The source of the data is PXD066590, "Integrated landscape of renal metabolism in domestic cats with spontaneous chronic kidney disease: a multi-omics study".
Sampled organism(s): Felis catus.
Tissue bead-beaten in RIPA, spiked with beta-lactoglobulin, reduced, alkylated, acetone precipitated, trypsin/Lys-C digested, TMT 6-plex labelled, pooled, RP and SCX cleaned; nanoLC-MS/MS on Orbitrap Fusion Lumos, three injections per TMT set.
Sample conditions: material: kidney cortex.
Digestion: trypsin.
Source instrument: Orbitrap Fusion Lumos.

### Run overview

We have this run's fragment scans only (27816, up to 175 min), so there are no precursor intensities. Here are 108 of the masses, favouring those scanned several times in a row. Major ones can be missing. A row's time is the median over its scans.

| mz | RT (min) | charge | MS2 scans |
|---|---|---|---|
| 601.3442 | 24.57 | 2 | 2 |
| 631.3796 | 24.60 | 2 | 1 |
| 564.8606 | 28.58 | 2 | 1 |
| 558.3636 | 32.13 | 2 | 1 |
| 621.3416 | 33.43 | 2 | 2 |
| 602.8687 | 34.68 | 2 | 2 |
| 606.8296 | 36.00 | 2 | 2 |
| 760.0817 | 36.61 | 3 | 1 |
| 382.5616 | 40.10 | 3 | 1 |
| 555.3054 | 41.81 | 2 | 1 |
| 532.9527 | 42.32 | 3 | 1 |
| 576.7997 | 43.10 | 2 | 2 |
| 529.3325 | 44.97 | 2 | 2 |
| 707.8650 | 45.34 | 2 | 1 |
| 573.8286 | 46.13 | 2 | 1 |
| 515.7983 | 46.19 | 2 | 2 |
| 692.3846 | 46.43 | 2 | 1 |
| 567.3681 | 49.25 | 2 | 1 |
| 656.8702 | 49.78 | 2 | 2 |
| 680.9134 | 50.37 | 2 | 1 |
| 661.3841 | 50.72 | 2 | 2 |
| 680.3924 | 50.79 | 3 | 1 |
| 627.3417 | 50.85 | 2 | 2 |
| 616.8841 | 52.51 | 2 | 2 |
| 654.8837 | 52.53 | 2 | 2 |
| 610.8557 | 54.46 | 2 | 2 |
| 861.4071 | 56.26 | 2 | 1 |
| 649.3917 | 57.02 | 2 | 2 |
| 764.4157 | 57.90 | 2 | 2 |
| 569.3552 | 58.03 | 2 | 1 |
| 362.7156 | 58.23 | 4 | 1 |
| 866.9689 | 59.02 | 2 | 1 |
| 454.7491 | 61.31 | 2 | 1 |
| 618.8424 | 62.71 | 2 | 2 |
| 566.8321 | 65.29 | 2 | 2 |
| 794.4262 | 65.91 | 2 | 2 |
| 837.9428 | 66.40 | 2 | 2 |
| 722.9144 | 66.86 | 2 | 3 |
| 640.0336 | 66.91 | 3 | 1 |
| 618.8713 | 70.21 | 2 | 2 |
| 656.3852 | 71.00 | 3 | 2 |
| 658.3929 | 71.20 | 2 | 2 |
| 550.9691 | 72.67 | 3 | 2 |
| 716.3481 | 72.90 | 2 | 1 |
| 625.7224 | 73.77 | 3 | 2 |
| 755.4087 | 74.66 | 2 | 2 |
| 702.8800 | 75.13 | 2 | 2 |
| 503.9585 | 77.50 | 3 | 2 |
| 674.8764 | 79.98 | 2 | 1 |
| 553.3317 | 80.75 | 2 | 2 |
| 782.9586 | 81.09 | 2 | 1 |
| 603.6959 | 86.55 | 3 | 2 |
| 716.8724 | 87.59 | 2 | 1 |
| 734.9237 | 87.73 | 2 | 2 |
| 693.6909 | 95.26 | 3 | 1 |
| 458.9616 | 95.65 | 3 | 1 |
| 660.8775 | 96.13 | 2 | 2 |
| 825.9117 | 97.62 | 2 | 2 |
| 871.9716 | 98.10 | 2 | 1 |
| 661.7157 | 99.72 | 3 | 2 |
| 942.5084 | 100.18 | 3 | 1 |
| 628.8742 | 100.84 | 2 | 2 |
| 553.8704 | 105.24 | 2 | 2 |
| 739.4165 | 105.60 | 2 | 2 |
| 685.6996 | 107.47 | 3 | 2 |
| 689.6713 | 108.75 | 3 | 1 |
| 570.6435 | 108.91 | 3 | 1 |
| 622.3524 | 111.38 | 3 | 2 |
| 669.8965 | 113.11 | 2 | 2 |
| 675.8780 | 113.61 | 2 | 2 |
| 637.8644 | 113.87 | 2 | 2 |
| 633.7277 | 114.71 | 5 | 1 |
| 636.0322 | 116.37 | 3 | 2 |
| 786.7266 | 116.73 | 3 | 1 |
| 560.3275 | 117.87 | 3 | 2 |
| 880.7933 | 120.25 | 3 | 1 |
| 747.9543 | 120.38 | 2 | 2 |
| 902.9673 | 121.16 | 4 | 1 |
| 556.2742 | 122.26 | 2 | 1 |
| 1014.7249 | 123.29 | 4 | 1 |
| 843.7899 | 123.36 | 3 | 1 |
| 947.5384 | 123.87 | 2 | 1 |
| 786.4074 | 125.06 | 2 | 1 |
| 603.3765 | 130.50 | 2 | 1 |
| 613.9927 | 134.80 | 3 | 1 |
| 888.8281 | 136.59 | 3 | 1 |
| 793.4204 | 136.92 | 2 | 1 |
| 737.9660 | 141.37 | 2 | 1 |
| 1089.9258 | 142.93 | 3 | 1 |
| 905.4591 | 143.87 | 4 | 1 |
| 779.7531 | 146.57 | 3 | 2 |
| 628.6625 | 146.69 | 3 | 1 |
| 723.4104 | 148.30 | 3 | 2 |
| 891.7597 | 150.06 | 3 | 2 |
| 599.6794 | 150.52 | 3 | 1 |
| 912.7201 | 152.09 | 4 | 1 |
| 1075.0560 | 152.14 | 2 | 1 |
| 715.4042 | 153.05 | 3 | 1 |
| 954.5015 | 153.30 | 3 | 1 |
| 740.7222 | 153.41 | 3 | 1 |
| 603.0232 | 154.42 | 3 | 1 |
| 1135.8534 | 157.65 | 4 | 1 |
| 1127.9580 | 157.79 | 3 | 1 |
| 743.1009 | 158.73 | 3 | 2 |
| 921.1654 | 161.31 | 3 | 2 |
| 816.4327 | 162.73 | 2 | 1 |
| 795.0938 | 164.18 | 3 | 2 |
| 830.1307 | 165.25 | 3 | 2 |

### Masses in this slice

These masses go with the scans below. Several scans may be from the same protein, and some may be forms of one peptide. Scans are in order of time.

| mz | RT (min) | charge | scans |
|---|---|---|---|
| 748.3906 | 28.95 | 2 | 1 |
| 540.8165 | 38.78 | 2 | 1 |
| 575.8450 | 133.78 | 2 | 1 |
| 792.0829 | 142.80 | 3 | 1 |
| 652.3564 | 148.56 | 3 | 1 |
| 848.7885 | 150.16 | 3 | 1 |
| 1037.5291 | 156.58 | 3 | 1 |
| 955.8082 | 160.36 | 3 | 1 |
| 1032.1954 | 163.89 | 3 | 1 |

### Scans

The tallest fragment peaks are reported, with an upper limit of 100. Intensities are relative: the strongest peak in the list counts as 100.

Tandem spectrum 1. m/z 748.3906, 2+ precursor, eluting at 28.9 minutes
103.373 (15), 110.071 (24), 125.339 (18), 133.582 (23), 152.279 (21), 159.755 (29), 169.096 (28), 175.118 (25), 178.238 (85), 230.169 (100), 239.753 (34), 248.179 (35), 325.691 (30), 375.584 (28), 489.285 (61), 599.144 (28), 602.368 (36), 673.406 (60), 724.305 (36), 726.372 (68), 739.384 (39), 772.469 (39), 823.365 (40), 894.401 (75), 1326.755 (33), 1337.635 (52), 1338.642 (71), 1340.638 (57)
Candidate sequences:
- (tmt)-ATSIAVTGSGSC(cam)R (confidence 90%)
Protein: Dystroglycan 1 (DAG1, A0ABI7ZVM0)
Fragment annotation: y(1) (175.118); tag ion (230.169); b(3) (489.285); b(4) (602.368); b(5) (673.406); y(7) (724.305); p-H2O^2 (739.384); b(6) (772.469); y(8) (823.365); y(9) (894.401)

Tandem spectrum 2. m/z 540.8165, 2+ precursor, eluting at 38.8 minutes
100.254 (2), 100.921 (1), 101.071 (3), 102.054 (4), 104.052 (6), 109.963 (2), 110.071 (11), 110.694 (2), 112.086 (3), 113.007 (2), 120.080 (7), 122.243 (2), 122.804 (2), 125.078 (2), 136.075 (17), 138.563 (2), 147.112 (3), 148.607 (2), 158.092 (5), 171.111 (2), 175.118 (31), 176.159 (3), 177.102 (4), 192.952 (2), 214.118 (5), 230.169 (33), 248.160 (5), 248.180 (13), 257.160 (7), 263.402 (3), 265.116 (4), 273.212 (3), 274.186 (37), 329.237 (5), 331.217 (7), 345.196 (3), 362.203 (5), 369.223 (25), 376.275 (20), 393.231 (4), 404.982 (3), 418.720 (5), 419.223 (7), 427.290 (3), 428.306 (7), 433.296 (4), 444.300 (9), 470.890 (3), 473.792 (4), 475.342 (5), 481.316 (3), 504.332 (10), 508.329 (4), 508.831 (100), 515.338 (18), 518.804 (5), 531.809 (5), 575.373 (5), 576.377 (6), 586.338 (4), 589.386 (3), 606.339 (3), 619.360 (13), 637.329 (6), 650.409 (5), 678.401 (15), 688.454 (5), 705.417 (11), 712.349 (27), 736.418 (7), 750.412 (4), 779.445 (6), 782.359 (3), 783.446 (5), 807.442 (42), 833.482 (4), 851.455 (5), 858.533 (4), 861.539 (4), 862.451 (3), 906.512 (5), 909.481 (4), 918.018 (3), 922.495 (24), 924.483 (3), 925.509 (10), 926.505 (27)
Candidate sequences:
- (tmt)-TIAYEVR (confidence 98%)
Protein: Ubiquitin-like protein ISG15 (ISG15, B3IX46)
Fragment annotation: E immonium (102.054); R-NH3 immonium (112.086); Y immonium (136.075); y(1)-NH3 (158.092); y(1) (175.118); tag ion (230.169); y(2)-NH3 (257.160); y(2) (274.186); b(1) (331.217); b(2) (444.300); b(3) (515.338); p-H2O^2 (531.809); y(5) (637.329); a(4) (650.409); b(4) (678.401); y(6) (750.412); a(5) (779.445); b(5) (807.442); b(6) (906.512)

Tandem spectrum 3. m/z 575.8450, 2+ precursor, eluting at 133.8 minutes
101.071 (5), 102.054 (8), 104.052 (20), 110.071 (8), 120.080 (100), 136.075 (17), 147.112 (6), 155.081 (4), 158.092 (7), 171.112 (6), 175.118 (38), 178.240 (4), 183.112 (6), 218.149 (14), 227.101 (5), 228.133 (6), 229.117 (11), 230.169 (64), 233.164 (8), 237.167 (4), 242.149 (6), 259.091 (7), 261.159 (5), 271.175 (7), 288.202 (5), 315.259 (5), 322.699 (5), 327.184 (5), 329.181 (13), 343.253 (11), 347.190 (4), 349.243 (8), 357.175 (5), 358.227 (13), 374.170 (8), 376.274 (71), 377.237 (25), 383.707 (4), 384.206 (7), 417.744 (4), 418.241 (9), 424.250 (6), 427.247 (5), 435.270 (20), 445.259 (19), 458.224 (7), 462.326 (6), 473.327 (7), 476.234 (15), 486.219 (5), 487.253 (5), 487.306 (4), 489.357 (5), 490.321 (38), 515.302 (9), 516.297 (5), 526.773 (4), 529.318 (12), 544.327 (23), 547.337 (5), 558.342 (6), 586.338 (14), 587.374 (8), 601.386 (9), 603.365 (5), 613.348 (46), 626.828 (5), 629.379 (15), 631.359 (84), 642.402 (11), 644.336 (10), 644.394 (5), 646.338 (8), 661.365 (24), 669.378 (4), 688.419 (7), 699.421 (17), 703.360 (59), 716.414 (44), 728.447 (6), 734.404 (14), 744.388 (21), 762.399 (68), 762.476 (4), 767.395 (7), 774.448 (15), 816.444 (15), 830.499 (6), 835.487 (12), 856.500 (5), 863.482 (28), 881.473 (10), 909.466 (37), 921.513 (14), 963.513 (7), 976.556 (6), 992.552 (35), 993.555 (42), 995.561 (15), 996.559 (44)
Candidate sequences:
- (tmt)-FIPEFIR (confidence 99%)
Protein: Dolichol-phosphate mannosyltransferase subunit 1 (A0ABI7ZFL7)
Fragment annotation: E immonium (102.054); F immonium (120.080); y(1)-NH3 (158.092); y(1) (175.118); tag ion (230.169); y(2)-NH3 (271.175); y(2) (288.202); a(1) (349.243); int(PEF) (374.170); b(1) (377.237); y(3)-NH3 (418.241); y(3) (435.270); a(2) (462.326); int(IPEF) (487.253); b(2) (490.321); b(3) (587.374); y(5)-NH3 (644.336); y(5) (661.365); a(4) (688.419); b(4) (716.414); y(6) (774.448); a(5) (835.487); b(5) (863.482)

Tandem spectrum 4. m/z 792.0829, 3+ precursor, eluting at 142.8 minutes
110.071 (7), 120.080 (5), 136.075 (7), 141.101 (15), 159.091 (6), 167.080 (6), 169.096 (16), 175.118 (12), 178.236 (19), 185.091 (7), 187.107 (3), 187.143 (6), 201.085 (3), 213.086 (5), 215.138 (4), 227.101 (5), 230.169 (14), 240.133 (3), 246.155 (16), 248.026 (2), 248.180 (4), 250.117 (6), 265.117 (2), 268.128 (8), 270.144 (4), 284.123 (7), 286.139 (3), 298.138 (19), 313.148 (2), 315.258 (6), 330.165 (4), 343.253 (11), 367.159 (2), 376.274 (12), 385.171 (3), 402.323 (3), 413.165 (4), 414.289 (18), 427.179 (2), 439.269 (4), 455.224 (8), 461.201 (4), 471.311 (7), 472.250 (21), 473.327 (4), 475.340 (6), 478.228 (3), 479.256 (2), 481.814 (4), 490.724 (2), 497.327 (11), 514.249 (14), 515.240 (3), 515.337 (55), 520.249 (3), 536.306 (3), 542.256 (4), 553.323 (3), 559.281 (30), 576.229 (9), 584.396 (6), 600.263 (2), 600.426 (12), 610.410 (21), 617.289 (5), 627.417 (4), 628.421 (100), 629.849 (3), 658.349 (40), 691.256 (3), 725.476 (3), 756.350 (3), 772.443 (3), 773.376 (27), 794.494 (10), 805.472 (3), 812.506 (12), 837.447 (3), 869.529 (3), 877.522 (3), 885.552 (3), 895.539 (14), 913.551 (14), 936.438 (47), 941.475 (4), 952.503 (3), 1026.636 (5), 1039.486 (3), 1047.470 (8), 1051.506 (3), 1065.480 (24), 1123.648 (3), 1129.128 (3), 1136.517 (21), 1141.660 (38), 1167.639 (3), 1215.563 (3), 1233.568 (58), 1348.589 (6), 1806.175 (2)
Candidate sequences:
- (tmt)-LATLPSTLDPAEYDVSPEAR (confidence 99%)
Protein: NADH dehydrogenase [ubiquinone] 1 beta subcomplex subunit 4 (NDUFB4, A0ABI7YHT9)
Fragment annotation: Y immonium (136.075); int(PA-CO) (141.101); int(PS-H2O) (167.080); int(PA) (169.096); y(1) (175.118); int(PS) (185.091); int(VS) (187.107); int(TL-CO) (187.143); int(AE) (201.085); int(DP) (213.086); int(TL) (215.138); int(PE) (227.101); tag ion (230.169); y(2) (246.155); int(PST-H2O) (268.128); int(DPA) (284.123); int(PST) (286.139); int(PAE) (298.138); a(1) (315.258); int(TLD) (330.165); b(1) (343.253); int(SPEA) (385.171); int(DPAE) (413.165); b(2) (414.289); y(4)-NH3 (455.224); int(PAEY) (461.201); y(4) (472.250); b(3)-H2O (497.327); int(PSTLD) (514.249); b(3) (515.337); y(5)-NH3 (542.256); y(5) (559.281); int(PAEYD) (576.229); a(4) (600.426); b(4)-H2O (610.410); y(11)^2 (617.289); b(4) (628.421); y(6) (658.349); b(5) (725.476); y(7)-NH3 (756.350); y(7) (773.376); b(6)-H2O (794.494); b(6) (812.506); a(7) (885.552); b(7)-H2O (895.539); b(7) (913.551); y(8) (936.438); b(8) (1026.636); y(9)-H2O (1047.470); y(9) (1065.480); b(9)-H2O (1123.648); y(10) (1136.517); b(9) (1141.660); y(11)-H2O (1215.563); y(11) (1233.568); y(12) (1348.589)

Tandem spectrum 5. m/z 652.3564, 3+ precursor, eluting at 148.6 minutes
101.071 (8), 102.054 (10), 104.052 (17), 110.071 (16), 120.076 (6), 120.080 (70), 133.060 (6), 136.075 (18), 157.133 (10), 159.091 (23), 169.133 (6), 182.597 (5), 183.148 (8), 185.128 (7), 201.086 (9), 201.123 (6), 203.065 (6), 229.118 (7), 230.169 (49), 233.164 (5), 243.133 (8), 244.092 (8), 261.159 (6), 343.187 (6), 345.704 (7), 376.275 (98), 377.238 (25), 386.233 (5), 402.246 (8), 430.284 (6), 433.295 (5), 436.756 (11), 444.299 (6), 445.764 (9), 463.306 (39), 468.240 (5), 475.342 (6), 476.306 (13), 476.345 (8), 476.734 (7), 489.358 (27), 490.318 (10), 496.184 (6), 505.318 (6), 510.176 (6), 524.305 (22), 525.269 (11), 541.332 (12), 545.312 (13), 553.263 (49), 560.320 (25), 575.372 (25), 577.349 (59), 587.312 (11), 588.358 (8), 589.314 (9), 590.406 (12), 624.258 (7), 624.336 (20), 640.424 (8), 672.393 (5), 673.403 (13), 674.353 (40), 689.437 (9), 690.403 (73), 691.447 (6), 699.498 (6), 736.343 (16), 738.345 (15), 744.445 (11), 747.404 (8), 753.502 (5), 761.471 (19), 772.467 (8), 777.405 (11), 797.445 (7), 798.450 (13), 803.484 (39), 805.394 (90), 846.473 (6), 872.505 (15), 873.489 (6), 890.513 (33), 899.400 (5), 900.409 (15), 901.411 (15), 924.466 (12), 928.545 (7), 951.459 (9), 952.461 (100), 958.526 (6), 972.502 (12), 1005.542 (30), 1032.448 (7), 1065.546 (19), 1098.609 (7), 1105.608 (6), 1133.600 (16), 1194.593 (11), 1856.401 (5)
Candidate sequences:
- (tmt)-VTDEMFLEALNSK(tmt) (confidence 99%)
Protein: Unconventional myosin-Id (MYO1E, A0ABI7Y7B4)
Fragment annotation: E immonium (102.054); M immonium (104.052); F immonium (120.080); int(AL-CO) (157.133); int(AL) (185.128); int(EA) (201.086); tag ion (230.169); int(FL-CO) (233.164); int(LE) (243.133); int(FL) (261.159); y(1) (376.275); b(2) (430.284); y(6)-H2O^2 (436.756); y(6)^2 (445.764); y(2) (463.306); b(3) (545.312); y(3)-NH3 (560.320); y(3) (577.349); y(4)-NH3 (673.403); b(4) (674.353); y(5)-NH3 (744.445); y(5) (761.471); b(5) (805.394); y(6)-H2O (872.505); y(6)-NH3 (873.489); y(6) (890.513); a(6) (924.466); b(6) (952.461); b(7) (1065.546); b(8) (1194.593)

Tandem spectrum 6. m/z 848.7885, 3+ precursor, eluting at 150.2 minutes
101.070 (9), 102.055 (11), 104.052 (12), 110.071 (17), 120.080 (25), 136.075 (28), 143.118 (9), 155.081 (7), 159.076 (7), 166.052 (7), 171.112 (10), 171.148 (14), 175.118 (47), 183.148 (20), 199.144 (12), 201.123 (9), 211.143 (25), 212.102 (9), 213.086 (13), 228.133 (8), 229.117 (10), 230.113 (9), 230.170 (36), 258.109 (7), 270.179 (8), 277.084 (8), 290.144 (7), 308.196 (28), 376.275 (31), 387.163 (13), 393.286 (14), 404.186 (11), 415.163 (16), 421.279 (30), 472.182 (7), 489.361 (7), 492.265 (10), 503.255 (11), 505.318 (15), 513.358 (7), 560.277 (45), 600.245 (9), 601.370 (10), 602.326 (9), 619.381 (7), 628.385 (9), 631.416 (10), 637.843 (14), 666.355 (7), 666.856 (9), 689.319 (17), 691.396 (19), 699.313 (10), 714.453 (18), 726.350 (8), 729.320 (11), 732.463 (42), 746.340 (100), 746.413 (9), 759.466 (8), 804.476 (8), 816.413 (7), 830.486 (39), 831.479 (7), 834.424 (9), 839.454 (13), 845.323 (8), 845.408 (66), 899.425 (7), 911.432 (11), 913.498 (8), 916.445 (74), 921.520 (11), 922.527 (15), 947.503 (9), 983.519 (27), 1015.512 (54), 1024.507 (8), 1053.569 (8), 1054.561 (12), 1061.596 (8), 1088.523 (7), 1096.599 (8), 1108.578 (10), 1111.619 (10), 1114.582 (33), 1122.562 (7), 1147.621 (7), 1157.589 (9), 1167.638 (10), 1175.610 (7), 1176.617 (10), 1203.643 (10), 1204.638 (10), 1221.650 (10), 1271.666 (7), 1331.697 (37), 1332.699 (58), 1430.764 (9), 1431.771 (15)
Candidate sequences:
- LPPLPLTPGMEGAGVVVAVGEGVNDR (confidence 99%)
Protein: Enoyl reductase (ER) domain-containing protein (VAT1, A0ABI7WPM1)
Fragment annotation: E immonium (102.055); M immonium (104.052); int(VA-CO) (143.118); int(PG) (155.081); int(VA) (171.112); int(VV-CO) (171.148); y(1) (175.118); a(2) (183.148); int(VV) (199.144); b(2) (211.143); int(AGV) (228.133); int(EGA) (258.109); int(VVA) (270.179); y(2) (290.144); b(3) (308.196); y(3)-NH3 (387.163); a(4) (393.286); y(3) (404.186); int(PGME) (415.163); b(4) (421.279); int(PGMEG) (472.182); y(4) (503.255); y(5) (560.277); int(PPLPLT) (619.381); b(6) (631.416); y(6) (689.319); b(7)-H2O (714.453); y(7)-NH3 (729.320); b(7) (732.463); y(7) (746.340); y(8) (845.408); y(9)-NH3 (899.425); y(9) (916.445); y(10) (1015.512); y(11) (1114.582); b(12) (1203.643); b(12) 13C (1204.638); b(14) (1331.697); b(14) 13C (1332.699); b(15) (1430.764); b(15) 13C (1431.771)

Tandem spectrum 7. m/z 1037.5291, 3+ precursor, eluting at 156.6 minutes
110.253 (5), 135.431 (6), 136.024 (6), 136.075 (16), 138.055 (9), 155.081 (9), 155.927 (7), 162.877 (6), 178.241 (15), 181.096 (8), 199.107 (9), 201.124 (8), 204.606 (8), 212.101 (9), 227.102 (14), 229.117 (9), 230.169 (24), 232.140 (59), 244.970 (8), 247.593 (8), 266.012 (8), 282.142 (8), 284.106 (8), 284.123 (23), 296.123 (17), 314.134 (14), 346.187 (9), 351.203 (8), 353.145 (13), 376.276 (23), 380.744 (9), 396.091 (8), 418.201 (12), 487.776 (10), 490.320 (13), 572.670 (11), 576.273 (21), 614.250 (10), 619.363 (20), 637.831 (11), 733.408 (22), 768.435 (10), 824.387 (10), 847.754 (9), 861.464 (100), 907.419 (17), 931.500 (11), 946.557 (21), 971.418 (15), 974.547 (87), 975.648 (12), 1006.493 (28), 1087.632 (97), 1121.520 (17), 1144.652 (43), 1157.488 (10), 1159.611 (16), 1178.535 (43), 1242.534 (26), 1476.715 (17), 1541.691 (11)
Candidate sequences:
- (tmt)-LFENQLIGPESIANIGDVM(ox)FTGTADGR (confidence 99%)
Protein: Adipocyte plasma membrane-associated protein (APMAP, A0ABI7VY13)
Fragment annotation: int(GP) (155.081); int(PE-CO) (199.107); int(SI) (201.124); int(PE) (227.102); tag ion (230.169); y(2) (232.140); int(GPE) (284.123); int(PES-H2O) (296.123); int(PES) (314.134); y(4) (418.201); b(2) (490.320); y(6) (576.273); b(3) (619.363); b(4) (733.408); y(8) (824.387); b(5) (861.464); y(9)-CH4SO (907.419); a(6) (946.557); y(9) (971.418); b(6) (974.547); y(10)-CH4SO (1006.493); b(7) (1087.632); y(11)-CH4SO (1121.520); b(8) (1144.652); y(12)-CH4SO (1178.535); y(12) (1242.534)

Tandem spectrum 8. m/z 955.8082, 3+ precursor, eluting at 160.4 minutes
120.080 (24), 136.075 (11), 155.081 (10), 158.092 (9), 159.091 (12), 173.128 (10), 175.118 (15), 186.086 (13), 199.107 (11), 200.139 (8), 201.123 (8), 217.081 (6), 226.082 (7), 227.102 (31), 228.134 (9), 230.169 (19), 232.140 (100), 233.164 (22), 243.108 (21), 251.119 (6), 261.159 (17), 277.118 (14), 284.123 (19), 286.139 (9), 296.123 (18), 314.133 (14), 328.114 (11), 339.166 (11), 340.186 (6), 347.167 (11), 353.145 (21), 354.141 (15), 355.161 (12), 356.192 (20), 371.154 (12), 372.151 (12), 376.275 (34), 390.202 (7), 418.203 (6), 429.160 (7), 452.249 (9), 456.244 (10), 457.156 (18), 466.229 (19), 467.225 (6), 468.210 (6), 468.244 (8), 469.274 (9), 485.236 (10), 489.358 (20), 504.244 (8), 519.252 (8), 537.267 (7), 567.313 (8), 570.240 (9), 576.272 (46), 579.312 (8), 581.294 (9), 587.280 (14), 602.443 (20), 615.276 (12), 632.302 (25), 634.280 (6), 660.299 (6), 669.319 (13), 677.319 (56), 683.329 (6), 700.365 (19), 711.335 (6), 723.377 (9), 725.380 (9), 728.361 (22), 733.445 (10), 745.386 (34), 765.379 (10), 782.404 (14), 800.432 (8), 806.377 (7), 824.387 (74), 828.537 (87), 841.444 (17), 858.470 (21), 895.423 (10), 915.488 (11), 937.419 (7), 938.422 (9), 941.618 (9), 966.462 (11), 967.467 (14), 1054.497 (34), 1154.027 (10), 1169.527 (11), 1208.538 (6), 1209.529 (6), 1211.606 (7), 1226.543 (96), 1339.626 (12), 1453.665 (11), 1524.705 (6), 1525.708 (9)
Compared with scan 7, the neutral mass is about 245.16 Da lighter. The peaks in common include scan 7's y(2), y(4), y(6) and y(8).
Candidate sequences:
- LFENQLIGPESIANIGDVMFTGTADGR (confidence 99%)
Protein: Adipocyte plasma membrane-associated protein (APMAP, A0ABI7VY13)
Fragment annotation: F immonium (120.080); int(GP) (155.081); y(1)-NH3 (158.092); int(SI-CO) (173.128); y(1) (175.118); int(AN) (186.086); int(PE-CO) (199.107); int(NI-CO) (200.139); int(SI) (201.123); int(ES) (217.081); int(PE) (227.102); int(NI) (228.134); y(2) (232.140); a(2) (233.164); int(NQ) (243.108); b(2) (261.159); int(FE) (277.118); int(GPE) (284.123); int(IGD) (286.139); int(PES-H2O) (296.123); int(PES) (314.133); y(7)^2 (339.166); y(3) (347.167); int(ENQ-H2O) (354.141); int(NQL) (356.192); int(GPES) (371.154); int(ENQ) (372.151); b(3) (390.202); y(4) (418.203); int(NQLI) (469.274); int(ENQL) (485.236); b(4) (504.244); y(5) (519.252); y(6) (576.272); b(5)-NH3 (615.276); b(5) (632.302); y(7)-NH3 (660.299); y(7) (677.319); b(6)-NH3 (728.361); b(6) (745.386); y(8)-H2O (806.377); y(8) (824.387); b(7)-NH3 (841.444); b(7) (858.470); b(8) (915.488); y(9)-H2O (937.419); y(10) (1054.497); y(11) (1169.527); y(12)-H2O (1208.538); y(12) (1226.543); y(13) (1339.626); y(14) (1453.665); y(15) (1524.705); y(15) 13C (1525.708)

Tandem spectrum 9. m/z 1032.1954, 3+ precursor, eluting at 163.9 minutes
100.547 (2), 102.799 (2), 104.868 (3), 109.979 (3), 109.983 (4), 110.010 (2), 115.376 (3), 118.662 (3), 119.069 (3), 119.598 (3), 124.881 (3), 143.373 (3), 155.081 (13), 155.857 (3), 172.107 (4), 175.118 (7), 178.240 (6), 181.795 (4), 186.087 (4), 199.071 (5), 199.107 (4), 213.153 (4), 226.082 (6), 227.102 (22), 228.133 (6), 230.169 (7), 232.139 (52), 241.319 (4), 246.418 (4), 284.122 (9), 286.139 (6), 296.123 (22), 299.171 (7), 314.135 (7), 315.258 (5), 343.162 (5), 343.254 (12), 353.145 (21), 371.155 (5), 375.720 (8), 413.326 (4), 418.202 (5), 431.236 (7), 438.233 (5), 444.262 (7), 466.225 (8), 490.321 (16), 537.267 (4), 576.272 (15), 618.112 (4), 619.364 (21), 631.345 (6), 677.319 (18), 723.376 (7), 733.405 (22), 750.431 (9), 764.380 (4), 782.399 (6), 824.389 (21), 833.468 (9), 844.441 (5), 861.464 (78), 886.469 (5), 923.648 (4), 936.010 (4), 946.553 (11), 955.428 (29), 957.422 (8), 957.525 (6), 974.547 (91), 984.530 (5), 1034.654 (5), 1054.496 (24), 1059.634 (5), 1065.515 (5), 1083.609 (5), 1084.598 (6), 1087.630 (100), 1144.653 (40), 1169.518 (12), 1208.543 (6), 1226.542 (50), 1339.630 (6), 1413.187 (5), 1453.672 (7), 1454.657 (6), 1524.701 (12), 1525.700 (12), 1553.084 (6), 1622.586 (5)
Compared with scan 8, this peptide measures about 229.16 Da heavier. Shared peaks include scan 8's y(7), y(8), y(10), y(11), y(12), y(13), y(14) and y(15). Moved by the same mass: that scan's b(2) to 490.321, b(3) to 619.364, b(4) to 733.405, b(5) to 861.464, b(6) to 974.547.
Candidate sequences:
- (tmt)-LFENQLIGPESIANIGDVMFTGTADGR (confidence 99%)
Protein: Adipocyte plasma membrane-associated protein (APMAP, A0ABI7VY13)
Fragment annotation: int(GP) (155.081); y(1) (175.118); int(AN) (186.087); int(PE-CO) (199.107); int(PE) (227.102); int(NI) (228.133); tag ion (230.169); y(2) (232.139); int(GPE) (284.122); int(IGD) (286.139); int(PES-H2O) (296.123); int(IAN) (299.171); int(PES) (314.135); a(1) (315.258); b(1) (343.254); int(GPES) (371.155); y(4) (418.202); b(2) (490.321); y(6) (576.272); b(3) (619.364); y(7) (677.319); b(4) (733.405); y(8) (824.389); a(5) (833.468); b(5)-NH3 (844.441); b(5) (861.464); a(6) (946.553); y(9) (955.428); b(6)-NH3 (957.525); b(6) (974.547); y(10) (1054.496); a(7) (1059.634); b(7) (1087.630); b(8) (1144.653); y(11) (1169.518); y(12)-H2O (1208.543); y(12) (1226.542); y(13) (1339.630); y(14) (1453.672); y(15) (1524.701); y(15) 13C (1525.700)

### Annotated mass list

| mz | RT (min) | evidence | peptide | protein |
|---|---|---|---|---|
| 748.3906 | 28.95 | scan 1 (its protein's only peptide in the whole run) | (tmt)-ATSIAVTGSGSC(cam)R | DAG1 (rests on one peptide) |
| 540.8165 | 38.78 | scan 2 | (tmt)-TIAYEVR | ISG15 |
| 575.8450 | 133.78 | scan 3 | (tmt)-FIPEFIR | Dolichol-phosphate mannosyltransferase subunit 1 (A0ABI7ZFL7) |
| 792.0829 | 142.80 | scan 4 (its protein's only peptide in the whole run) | (tmt)-LATLPSTLDPAEYDVSPEAR | NDUFB4 (rests on one peptide) |
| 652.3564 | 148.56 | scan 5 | (tmt)-VTDEMFLEALNSK(tmt) | MYO1E |
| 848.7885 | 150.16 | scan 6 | LPPLPLTPGMEGAGVVVAVGEGVNDR | VAT1 |
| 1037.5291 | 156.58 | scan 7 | (tmt)-LFENQLIGPESIANIGDVM(ox)FTGTADGR | APMAP |
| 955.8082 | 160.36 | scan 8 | LFENQLIGPESIANIGDVMFTGTADGR | APMAP |
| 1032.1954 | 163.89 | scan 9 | (tmt)-LFENQLIGPESIANIGDVMFTGTADGR | APMAP |